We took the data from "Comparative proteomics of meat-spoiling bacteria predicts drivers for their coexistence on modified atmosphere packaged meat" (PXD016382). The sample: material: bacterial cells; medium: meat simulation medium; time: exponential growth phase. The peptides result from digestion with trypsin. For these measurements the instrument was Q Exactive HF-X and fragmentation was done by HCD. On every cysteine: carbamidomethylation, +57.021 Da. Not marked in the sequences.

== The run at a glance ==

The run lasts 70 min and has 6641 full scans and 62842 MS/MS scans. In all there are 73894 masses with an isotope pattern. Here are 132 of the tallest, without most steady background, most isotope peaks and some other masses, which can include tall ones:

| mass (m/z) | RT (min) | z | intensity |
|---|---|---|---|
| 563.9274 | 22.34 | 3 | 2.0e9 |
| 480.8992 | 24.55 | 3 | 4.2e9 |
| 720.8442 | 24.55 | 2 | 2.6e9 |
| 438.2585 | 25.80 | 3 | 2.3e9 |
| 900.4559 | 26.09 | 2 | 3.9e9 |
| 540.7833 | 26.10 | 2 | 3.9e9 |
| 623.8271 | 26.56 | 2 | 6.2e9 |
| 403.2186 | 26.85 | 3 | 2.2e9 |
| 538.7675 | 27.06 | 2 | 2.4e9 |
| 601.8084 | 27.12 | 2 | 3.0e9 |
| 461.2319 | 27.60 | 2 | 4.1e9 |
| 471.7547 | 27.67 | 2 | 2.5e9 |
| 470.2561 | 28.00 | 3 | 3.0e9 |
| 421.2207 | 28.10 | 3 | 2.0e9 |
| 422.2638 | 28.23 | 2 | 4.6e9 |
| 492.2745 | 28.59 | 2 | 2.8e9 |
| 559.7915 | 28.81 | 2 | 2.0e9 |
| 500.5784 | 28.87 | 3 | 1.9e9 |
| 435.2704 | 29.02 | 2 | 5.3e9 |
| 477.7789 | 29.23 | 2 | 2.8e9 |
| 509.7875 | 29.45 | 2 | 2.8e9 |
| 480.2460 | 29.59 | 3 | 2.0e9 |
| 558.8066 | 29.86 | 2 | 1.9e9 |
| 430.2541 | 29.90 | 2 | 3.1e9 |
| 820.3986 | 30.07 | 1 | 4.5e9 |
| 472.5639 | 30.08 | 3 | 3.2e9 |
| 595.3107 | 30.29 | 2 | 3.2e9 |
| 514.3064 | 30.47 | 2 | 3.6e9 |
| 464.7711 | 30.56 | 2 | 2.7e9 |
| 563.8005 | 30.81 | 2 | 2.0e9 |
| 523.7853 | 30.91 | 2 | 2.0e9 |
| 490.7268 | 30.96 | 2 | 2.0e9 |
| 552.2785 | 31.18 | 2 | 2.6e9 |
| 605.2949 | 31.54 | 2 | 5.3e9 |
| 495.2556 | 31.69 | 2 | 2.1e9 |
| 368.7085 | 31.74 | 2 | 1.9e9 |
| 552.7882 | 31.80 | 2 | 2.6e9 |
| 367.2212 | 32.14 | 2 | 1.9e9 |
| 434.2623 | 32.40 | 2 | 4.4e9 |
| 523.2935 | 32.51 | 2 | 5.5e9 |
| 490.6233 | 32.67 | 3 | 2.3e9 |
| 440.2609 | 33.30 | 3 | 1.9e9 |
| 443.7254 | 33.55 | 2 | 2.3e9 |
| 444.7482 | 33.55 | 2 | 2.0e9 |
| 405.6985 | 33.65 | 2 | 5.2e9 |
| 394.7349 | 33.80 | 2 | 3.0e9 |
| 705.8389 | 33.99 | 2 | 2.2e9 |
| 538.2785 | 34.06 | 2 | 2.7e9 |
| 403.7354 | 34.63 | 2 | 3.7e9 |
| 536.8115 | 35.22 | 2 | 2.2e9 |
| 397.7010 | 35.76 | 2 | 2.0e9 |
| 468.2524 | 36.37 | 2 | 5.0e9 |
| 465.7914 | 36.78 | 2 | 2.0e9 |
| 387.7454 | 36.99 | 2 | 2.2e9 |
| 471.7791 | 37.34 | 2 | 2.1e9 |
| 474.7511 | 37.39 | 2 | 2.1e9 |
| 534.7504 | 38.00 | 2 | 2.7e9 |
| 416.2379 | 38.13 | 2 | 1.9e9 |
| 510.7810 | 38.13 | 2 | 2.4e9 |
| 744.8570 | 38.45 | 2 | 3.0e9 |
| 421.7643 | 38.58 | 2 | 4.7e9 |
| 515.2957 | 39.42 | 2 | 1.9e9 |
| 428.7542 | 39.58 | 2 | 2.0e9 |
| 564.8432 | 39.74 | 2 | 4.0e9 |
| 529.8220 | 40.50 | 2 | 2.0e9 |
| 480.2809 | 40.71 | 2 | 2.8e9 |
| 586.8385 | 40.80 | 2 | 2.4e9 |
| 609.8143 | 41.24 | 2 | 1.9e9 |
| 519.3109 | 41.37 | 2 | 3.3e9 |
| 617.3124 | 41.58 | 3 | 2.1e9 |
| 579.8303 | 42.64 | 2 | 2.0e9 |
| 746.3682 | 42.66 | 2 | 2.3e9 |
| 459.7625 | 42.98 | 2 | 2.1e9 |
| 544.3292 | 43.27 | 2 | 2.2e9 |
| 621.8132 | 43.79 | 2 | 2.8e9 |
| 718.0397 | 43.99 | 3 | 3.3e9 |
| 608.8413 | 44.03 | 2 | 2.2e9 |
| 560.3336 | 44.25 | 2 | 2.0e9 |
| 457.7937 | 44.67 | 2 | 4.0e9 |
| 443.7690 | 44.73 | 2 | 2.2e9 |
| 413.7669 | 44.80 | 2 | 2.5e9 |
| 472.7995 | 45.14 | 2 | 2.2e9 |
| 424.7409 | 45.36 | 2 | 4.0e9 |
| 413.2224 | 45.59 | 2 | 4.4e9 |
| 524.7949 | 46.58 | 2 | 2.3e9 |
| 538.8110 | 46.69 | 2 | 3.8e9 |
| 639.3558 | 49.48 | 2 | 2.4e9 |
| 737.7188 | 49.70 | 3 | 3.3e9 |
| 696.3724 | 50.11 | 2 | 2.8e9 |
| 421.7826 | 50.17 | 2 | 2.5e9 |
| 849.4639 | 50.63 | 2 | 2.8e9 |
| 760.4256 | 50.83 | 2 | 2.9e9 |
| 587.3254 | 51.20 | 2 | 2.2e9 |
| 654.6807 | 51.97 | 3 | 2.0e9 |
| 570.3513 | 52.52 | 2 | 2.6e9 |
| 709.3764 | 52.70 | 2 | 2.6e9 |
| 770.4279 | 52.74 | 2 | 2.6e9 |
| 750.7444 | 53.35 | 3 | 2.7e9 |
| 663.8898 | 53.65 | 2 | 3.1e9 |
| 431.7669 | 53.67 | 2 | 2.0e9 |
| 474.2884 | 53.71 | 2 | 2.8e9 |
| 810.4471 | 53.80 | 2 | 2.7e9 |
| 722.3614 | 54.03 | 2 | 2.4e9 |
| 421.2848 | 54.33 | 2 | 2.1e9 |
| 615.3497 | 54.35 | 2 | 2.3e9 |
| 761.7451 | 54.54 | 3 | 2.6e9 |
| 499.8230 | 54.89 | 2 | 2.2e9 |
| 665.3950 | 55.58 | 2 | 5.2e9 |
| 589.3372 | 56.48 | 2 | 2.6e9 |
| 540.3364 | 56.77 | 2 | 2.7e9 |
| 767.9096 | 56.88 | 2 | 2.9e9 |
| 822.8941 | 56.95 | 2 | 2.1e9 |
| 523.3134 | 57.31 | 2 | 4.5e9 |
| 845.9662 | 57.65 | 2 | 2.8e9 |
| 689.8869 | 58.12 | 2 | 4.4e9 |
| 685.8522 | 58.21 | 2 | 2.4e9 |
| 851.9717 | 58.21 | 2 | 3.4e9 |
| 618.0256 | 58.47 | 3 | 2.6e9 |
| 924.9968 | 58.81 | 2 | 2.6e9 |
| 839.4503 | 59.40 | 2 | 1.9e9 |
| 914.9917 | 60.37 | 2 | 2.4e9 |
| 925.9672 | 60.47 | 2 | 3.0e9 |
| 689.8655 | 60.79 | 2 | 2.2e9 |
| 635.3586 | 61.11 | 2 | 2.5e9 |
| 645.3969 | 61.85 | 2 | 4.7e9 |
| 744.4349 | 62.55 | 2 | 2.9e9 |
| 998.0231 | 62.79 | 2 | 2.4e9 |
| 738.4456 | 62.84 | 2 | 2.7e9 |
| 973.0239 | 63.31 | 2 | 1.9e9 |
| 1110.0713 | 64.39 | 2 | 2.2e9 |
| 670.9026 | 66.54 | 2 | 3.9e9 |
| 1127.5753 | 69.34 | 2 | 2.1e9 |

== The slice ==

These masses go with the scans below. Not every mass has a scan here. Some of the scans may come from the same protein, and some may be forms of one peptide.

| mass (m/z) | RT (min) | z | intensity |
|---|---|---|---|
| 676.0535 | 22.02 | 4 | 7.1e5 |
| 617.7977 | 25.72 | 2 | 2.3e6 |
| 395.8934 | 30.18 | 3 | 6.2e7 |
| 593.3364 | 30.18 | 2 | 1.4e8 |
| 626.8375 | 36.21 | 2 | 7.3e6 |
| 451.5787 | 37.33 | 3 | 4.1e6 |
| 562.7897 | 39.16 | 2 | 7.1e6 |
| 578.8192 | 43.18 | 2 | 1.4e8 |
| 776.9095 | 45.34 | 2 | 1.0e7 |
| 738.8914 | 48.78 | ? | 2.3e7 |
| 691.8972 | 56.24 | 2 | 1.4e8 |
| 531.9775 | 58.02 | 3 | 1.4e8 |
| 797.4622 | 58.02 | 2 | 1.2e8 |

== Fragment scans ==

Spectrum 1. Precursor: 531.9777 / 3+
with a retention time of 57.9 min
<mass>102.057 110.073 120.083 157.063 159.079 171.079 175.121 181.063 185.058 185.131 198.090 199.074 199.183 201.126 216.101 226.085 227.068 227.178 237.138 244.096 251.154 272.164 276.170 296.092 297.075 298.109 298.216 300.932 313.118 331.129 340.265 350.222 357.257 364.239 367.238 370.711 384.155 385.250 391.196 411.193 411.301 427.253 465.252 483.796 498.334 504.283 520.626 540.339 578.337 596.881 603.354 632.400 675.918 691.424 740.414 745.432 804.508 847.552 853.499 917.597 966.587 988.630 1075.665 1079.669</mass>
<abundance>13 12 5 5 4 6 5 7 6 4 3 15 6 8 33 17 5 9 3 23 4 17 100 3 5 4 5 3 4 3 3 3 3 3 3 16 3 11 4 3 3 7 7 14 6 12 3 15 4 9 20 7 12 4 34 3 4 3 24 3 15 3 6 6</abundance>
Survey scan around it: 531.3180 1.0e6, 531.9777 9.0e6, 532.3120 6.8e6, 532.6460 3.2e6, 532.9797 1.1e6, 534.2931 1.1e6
Peptide: NESALLLLHVIDTR
Conf.: 99%
From: Universal stress protein (RAK27_16400, A0AAW9JTQ2)
Fragment assignments: y2 at 276.170 | y6 at 740.414 | a2 at 216.101 | y7 at 853.499 | b2 at 244.096 | y5 at 603.354 | SAL internal at 272.164 | b2-18 at 226.085 | y6^2+ at 370.711 | y8 at 966.587 | y9^2+ at 540.339 | y8^2+ at 483.796 | immonium E at 102.057 | y4 at 504.283 | immonium H at 110.073 | y12^2+ at 675.918 | SALL internal at 385.250 | y10^2+ at 596.881 | LL internal at 227.178 | y7^2+ at 427.253 | y11^2+ at 632.400 | HVID internal at 465.252 | y9 at 1079.669 | LL-28 internal at 199.183 | b2-17 at 227.068 | ALL internal at 298.216 | y1 at 175.121 | y3 at 391.196 | b3-18 at 313.118 | LH internal at 251.154 | SA internal at 159.079 | AL internal at 185.131 | b3 at 331.129 | LLL internal at 340.265 | LLH internal at 364.239 | ALLL internal at 411.301 | HV internal at 237.138 | b4-18 at 384.155 | LHV internal at 350.222

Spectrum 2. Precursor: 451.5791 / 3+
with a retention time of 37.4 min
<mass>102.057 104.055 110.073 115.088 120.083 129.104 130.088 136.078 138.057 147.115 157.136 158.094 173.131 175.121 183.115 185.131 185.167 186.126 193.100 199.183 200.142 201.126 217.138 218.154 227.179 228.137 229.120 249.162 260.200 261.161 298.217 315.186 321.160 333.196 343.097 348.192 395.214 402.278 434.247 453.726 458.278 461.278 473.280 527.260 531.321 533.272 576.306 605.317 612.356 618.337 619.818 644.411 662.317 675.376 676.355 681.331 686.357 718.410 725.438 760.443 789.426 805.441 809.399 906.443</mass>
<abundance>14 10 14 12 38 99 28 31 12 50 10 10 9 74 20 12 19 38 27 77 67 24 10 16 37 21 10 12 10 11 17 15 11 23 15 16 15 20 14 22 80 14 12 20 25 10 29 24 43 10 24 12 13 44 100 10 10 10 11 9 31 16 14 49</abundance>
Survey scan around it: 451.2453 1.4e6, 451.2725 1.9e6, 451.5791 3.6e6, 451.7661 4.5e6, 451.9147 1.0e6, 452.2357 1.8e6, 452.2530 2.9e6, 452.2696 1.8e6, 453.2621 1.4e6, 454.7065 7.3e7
Peptide: IGKFPFEDRDK with an M+1 precursor
Conf.: 99%
From: ClbS/DfsB family four-helix bundle protein (RAK27_03565, A0AAW9K2P7)
Fragment assignments: y1-18 at 129.104 | y1 at 147.115 | y7 at 906.443 | immonium F at 120.083 | y1-17 at 130.088 | y10^2+ at 619.818 | y7^2+ at 453.726 | y8^2+ at 527.260 | immonium E at 102.057 | y5 at 662.317 | y4 at 533.272

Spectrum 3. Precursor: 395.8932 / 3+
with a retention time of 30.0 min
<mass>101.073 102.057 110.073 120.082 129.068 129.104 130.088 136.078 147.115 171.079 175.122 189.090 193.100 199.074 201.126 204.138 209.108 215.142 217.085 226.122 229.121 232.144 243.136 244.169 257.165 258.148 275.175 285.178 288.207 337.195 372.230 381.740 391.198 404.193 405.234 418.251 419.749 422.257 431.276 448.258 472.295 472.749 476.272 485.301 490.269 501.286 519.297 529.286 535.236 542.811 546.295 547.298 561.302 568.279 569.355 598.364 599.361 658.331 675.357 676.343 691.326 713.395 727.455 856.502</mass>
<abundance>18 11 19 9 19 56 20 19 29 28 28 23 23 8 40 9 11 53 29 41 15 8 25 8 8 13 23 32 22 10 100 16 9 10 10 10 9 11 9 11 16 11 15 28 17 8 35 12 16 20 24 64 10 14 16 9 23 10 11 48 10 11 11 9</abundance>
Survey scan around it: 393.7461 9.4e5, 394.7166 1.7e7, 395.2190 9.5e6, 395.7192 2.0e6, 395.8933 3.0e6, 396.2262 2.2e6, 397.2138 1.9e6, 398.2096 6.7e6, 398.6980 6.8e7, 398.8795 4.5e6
Peptide: TDLENKIPQK
Conf.: 98%
From: Universal stress protein (RAK27_16400, A0AAW9JTQ2)
Fragment assignments: y3 at 372.230 | y1-18 at 129.104 | b2 at 217.085 | y1 at 147.115 | y8^2+ at 485.301 | a2 at 189.090 | y2 at 275.175 | y1-17 at 130.088 | y9^2+ at 542.811 | immonium Q at 101.073 | y2-17 at 258.148 | y6 at 727.455 | immonium E at 102.057 | y7-18^2+ at 419.749 | y7 at 856.502 | y2-18 at 257.165 | b2-18 at 199.074

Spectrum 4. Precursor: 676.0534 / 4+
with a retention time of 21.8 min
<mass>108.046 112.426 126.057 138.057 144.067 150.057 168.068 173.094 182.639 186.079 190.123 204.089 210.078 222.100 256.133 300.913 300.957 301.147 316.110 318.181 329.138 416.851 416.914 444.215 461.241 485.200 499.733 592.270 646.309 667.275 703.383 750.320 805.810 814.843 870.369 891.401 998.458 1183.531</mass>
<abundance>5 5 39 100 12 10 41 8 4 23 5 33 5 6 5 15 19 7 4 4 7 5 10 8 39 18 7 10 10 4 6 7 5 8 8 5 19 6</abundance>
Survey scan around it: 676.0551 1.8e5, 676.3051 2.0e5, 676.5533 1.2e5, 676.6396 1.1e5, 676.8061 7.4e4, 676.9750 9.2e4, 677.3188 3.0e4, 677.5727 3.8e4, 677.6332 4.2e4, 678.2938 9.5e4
Peptide: no confident match

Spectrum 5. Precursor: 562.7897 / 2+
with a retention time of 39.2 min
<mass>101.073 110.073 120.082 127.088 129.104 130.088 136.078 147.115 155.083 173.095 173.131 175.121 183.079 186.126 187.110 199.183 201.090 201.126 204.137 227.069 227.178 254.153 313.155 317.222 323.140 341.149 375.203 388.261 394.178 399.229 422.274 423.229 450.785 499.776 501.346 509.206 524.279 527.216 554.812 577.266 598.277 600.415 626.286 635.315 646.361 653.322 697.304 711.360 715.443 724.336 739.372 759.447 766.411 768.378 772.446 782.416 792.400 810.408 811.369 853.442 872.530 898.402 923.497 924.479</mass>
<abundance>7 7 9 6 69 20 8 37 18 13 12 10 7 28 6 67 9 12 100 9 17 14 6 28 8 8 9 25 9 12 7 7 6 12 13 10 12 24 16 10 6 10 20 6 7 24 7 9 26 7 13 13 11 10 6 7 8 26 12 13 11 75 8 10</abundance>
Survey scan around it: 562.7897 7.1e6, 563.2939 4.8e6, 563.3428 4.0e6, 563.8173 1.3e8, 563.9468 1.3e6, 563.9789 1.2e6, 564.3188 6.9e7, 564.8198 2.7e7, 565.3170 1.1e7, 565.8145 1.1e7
Peptide: LISSFSDAER
Conf.: 95%
From: ClbS/DfsB family four-helix bundle protein (RAK27_03565, A0AAW9K2P7)
Fragment assignments: y8 at 898.402 | a2 at 199.183 | b2 at 227.178 | y7 at 811.369 | y1 at 175.121 | y5 at 577.266 | immonium F at 120.082 | y3 at 375.203 | y6 at 724.336
Likely co-fragmented peptide: EAASIETFEK, charge 2, m/z 562.78; its peaks: y1 at 147.115 | b2 at 201.090 | y3 at 423.229 | y4 at 524.279 | y5 at 653.322 | y6 at 766.411 | y7 at 853.442 | y8 at 924.479

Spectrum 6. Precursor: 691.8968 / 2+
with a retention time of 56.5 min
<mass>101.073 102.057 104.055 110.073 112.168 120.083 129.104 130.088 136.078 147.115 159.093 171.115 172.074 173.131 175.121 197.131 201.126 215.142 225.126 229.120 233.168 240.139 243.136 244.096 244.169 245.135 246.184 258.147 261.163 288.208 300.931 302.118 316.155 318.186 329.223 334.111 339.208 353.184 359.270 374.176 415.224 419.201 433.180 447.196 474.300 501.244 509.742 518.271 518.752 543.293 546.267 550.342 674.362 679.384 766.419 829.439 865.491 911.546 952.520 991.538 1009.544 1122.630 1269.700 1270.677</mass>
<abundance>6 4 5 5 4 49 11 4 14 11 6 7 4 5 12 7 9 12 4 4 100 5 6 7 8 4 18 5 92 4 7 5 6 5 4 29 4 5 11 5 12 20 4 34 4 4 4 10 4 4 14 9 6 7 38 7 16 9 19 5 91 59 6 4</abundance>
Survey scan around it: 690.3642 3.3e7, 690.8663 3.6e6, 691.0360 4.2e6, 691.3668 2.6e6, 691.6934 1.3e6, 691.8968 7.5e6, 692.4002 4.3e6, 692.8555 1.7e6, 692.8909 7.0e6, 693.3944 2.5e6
Peptide: IFIGSVSEYVIR
Conf.: 99%
From: Universal stress protein (RAK27_16400, A0AAW9JTQ2)
Fragment assignments: a2 at 233.168 | b2 at 261.163 | y9 at 1009.544 | y10 at 1122.630 | immonium F at 120.083 | y6 at 766.419 | y8 at 952.520 | y7 at 865.491 | immonium Y at 136.078 | y1 at 175.121 | y4 at 550.342 | IG internal at 171.115 | y5 at 679.384 | y11 at 1269.700 | VSE internal at 316.155 | FIG internal at 318.186 | y9-18 at 991.538 | IGS internal at 258.147 | IGS-18 internal at 240.139 | immonium E at 102.057 | y2 at 288.208

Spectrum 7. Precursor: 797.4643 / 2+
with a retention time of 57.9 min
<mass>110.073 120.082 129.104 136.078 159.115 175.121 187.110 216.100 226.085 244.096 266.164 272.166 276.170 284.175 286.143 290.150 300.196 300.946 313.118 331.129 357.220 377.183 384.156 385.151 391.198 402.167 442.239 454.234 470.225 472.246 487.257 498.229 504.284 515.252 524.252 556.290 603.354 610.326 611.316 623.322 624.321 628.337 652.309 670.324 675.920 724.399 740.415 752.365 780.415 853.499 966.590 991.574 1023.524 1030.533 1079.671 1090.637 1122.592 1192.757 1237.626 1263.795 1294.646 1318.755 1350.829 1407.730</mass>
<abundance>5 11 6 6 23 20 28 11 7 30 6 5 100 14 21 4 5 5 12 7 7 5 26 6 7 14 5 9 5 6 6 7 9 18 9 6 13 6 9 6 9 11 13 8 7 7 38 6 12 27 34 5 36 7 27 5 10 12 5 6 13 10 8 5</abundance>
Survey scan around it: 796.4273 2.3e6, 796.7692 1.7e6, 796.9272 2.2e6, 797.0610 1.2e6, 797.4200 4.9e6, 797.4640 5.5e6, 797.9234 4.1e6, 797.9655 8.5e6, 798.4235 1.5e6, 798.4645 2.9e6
Same neutral mass as scan 1, at another charge and at about the same time. The peaks in common include scan 1's y3, y4, y5, y6, y7, y8, y9 and y12^2+.
Peptide: NESALLLLHVIDTR
Conf.: 99%
From: Universal stress protein (RAK27_16400, A0AAW9JTQ2)
Fragment assignments: y2 at 276.170 | y6 at 740.415 | y8 at 966.590 | b2 at 244.096 | y7 at 853.499 | y9 at 1079.671 | b4-18 at 384.156 | y1 at 175.121 | b5 at 515.252 | b4 at 402.167 | y5 at 603.354 | b3-18 at 313.118 | y10 at 1192.757 | b6 at 628.337 | a2 at 216.100 | b12 at 1318.755 | b6-17 at 611.316 | y4 at 504.284 | y12 at 1350.829 | b3 at 331.129 | b5-17 at 498.229 | y12^2+ at 675.920 | y3 at 391.198 | b2-18 at 226.085 | b7-17 at 724.399 | y11 at 1263.795 | b6-18 at 610.326 | y4-17 at 487.257 | immonium H at 110.073 | b10 at 1090.637 | SAL internal at 272.166 | b9 at 991.574
Likely co-fragmented peptide: SVLGDVGITEVFSDR, charge 2, m/z 797.42; its peaks: b2 at 187.110 | y2 at 290.150 | b3 at 300.196 | b4 at 357.220 | y3 at 377.183 | b5 at 472.246 | y4 at 524.252 | y5 at 623.322 | y6 at 752.365 | y9 at 1023.524 | y10 at 1122.592 | y11 at 1237.626 | y12 at 1294.646 | y13 at 1407.730

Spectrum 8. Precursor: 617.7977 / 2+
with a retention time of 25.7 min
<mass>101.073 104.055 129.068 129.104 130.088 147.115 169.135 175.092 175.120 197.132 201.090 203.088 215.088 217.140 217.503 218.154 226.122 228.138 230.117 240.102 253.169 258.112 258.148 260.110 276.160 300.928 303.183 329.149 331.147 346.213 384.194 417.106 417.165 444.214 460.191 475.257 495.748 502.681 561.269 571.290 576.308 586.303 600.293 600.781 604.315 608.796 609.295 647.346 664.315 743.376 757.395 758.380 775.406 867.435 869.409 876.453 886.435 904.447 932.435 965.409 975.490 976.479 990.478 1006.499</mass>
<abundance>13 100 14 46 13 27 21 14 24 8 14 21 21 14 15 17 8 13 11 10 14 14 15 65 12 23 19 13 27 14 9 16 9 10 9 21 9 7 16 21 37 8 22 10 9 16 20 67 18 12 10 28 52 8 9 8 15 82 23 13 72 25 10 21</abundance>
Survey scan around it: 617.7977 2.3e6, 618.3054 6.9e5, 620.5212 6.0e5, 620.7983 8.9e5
Peptide: GAMAEQATEQAK
Conf.: 99%
From: Universal stress protein (RAK27_16400, A0AAW9JTQ2)
Fragment assignments: immonium M at 104.055 | y8 at 904.447 | y9 at 975.490 | y6 at 647.346 | b3 at 260.110 | y7 at 775.406 | y1-18 at 129.104 | y5 at 576.308 | y7-17 at 758.380 | y1 at 147.115 | b4 at 331.147 | y4 at 475.257 | AM internal at 203.088 | precursor-18^2+ iso1 at 609.295 | y2 at 218.154 | precursor-18^2+ at 608.796 | y8-18 at 886.435 | AM-28 internal at 175.092 | EQ internal at 258.112 | y3 at 346.213 | b2 at 129.068 | AE internal at 201.090 | y1-17 at 130.088 | a2 at 101.073 | AEQ internal at 329.149 | EQ-28 internal at 230.117 | y7-18 at 757.395 | EQ-18 internal at 240.102 | y8-17^2+ at 444.214 | b5 at 460.191

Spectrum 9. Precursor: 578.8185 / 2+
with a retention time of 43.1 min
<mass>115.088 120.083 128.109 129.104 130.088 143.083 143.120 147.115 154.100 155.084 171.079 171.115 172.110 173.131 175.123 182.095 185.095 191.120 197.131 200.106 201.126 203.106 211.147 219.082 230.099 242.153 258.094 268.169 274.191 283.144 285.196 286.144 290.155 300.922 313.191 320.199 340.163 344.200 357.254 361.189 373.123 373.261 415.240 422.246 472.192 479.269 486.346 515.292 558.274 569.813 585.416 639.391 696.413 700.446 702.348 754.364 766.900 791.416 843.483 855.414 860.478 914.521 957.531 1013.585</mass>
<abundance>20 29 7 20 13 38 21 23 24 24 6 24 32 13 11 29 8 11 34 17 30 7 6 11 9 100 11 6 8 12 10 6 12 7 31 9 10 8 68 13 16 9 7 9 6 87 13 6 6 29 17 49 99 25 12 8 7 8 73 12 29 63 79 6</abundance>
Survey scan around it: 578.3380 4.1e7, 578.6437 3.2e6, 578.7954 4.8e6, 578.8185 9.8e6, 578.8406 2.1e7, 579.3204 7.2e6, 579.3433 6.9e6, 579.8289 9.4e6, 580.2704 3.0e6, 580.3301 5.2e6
Peptide: QAPCDVLVVR
Conf.: 99%
From: Universal stress protein (RAK27_16400, A0AAW9JTQ2)
Fragment assignments: y8^2+ at 479.269 | y8 at 957.531 | a2 at 172.110 | b2-18 at 182.095 | precursor-18^2+ at 569.813 | y7 at 860.478 | y6 at 700.446 | b2 at 200.106 | y5 at 585.416 | PCD internal at 373.123 | y4 at 486.346 | y1 at 175.123 | y3 at 373.261 | y2 at 274.191 | PCDV internal at 472.192
Likely co-fragmented peptide: AAVAFGPGQPLK, charge 2, m/z 578.34; its peaks: b2 at 143.083 | y1 at 147.115 | b3 at 242.153 | b4 at 313.191 | y3 at 357.254 | y6 at 639.391 | y7 at 696.413 | y8 at 843.483 | y9 at 914.521 | y10 at 1013.585

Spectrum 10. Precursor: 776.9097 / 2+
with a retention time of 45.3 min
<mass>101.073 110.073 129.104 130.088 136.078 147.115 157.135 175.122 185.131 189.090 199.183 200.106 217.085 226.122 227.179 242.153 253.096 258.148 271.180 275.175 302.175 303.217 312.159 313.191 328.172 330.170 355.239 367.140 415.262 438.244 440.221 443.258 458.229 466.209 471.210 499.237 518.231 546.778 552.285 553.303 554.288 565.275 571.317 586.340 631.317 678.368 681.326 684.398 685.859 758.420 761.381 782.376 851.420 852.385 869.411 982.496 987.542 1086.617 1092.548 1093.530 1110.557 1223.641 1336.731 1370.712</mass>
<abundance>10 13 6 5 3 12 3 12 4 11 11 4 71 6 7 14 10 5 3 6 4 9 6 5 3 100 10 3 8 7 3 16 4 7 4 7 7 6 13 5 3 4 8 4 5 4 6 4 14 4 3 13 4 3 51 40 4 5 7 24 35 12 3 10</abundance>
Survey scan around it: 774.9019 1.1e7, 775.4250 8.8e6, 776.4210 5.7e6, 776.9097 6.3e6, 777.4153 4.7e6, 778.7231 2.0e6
Peptide: SELIQLSTENYQK
Conf.: 99%
From: ClbS/DfsB family four-helix bundle protein (RAK27_03565, A0AAW9K2P7)
Fragment assignments: b3 at 330.170 | b2 at 217.085 | y7 at 869.411 | y8 at 982.496 | y9 at 1110.557 | y9-17 at 1093.530 | b4 at 443.258 | IQ internal at 242.153 | y6 at 782.376 | y4 at 552.285 | y10 at 1223.641 | y1 at 147.115 | LI-28 internal at 199.183 | a2 at 189.090 | LIQ internal at 355.239 | immonium Q at 101.073 | a4 at 415.262 | b5 at 571.317 | LI internal at 227.179 | y9-18 at 1092.548 | y3 at 438.244 | y1-18 at 129.104 | y2 at 275.175 | y5 at 681.326 | b3-18 at 312.159 | y9-18^2+ at 546.778 | b5-18 at 553.303 | y1-17 at 130.088 | y2-17 at 258.148 | a3 at 302.175 | b6 at 684.398 | b5-17 at 554.288 | y7-17 at 852.385 | immonium Y at 136.078 | y11 at 1336.731
Likely co-fragmented peptide: HDNVVLIVDEEAAK, charge 2, m/z 776.42; its peaks: b2 at 253.096 | b3 at 367.140 | b4 at 466.209 | b6 at 678.368 | y7 at 761.381 | y10 at 1086.617

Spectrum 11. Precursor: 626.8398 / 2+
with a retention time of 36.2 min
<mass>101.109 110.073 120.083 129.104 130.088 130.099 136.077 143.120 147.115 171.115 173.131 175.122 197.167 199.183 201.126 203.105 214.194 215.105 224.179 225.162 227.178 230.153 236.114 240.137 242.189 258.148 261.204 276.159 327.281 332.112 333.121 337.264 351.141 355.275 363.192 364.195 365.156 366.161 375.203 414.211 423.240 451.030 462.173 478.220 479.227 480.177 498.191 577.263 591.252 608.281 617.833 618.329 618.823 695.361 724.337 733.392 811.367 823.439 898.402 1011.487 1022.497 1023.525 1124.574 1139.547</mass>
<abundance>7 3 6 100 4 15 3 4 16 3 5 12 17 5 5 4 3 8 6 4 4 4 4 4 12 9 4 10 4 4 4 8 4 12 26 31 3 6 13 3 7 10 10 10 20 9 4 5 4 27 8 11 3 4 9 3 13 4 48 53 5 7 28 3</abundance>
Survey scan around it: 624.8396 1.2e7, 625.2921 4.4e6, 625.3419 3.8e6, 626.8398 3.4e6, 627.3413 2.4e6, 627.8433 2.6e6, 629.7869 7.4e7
Against scan 5, the neutral mass is about 128.10 Da heavier. Recurring here: that scan's y1, y3, y5, y6, y7 and y8. Shifted by that mass: that scan's b2 to 355.275 (b3 here).
Peptide: KLISSFSDAER
Conf.: 99%
From: ClbS/DfsB family four-helix bundle protein (RAK27_03565, A0AAW9K2P7)
Fragment assignments: y9 at 1011.487 | y8 at 898.402 | y10 at 1124.574 | y7 at 811.367 | y3 at 375.203 | b3 at 355.275 | y1 at 175.122 | b2 at 242.189 | precursor-17^2+ at 618.329 | y6 at 724.337 | precursor-18^2+ at 617.833 | b3-18 at 337.264 | a1 at 101.109 | immonium F at 120.083 | b2-18 at 224.179 | y5 at 577.263 | b2-17 at 225.162 | a3 at 327.281 | a2 at 214.194

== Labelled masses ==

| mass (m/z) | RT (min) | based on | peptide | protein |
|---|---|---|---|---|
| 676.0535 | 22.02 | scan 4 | unassigned | - |
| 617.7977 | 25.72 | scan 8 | GAMAEQATEQAK | Universal stress protein (A0AAW9JTQ2) |
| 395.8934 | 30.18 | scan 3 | TDLENKIPQK | Universal stress protein (A0AAW9JTQ2) |
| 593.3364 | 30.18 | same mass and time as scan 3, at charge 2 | TDLENKIPQK | Universal stress protein (A0AAW9JTQ2) |
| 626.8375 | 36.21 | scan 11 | KLISSFSDAER | ClbS/DfsB family four-helix bundle protein (A0AAW9K2P7) |
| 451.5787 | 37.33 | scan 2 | IGKFPFEDRDK with an M+1 precursor | ClbS/DfsB family four-helix bundle protein (A0AAW9K2P7) |
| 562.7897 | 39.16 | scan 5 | LISSFSDAER | ClbS/DfsB family four-helix bundle protein (A0AAW9K2P7) |
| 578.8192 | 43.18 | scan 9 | QAPCDVLVVR | Universal stress protein (A0AAW9JTQ2) |
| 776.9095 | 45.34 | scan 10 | SELIQLSTENYQK | ClbS/DfsB family four-helix bundle protein (A0AAW9K2P7) |
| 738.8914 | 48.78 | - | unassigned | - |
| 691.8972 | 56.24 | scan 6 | IFIGSVSEYVIR | Universal stress protein (A0AAW9JTQ2) |
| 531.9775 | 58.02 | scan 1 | NESALLLLHVIDTR | Universal stress protein (A0AAW9JTQ2) |
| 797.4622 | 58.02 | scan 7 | NESALLLLHVIDTR | Universal stress protein (A0AAW9JTQ2) |

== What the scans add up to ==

- Scans 1, 3, 6, 7, 8 and 9: 5 peptides of Universal stress protein (RAK27_16400, A0AAW9JTQ2). These scans cover residues 32-45, 55-66 and 123-154 of its 154 residues.
- Scans 2, 5, 10 and 11: 4 peptides of ClbS/DfsB family four-helix bundle protein (RAK27_03565, A0AAW9K2P7). These scans cover residues 8-20 and 23-44 of its 169 residues.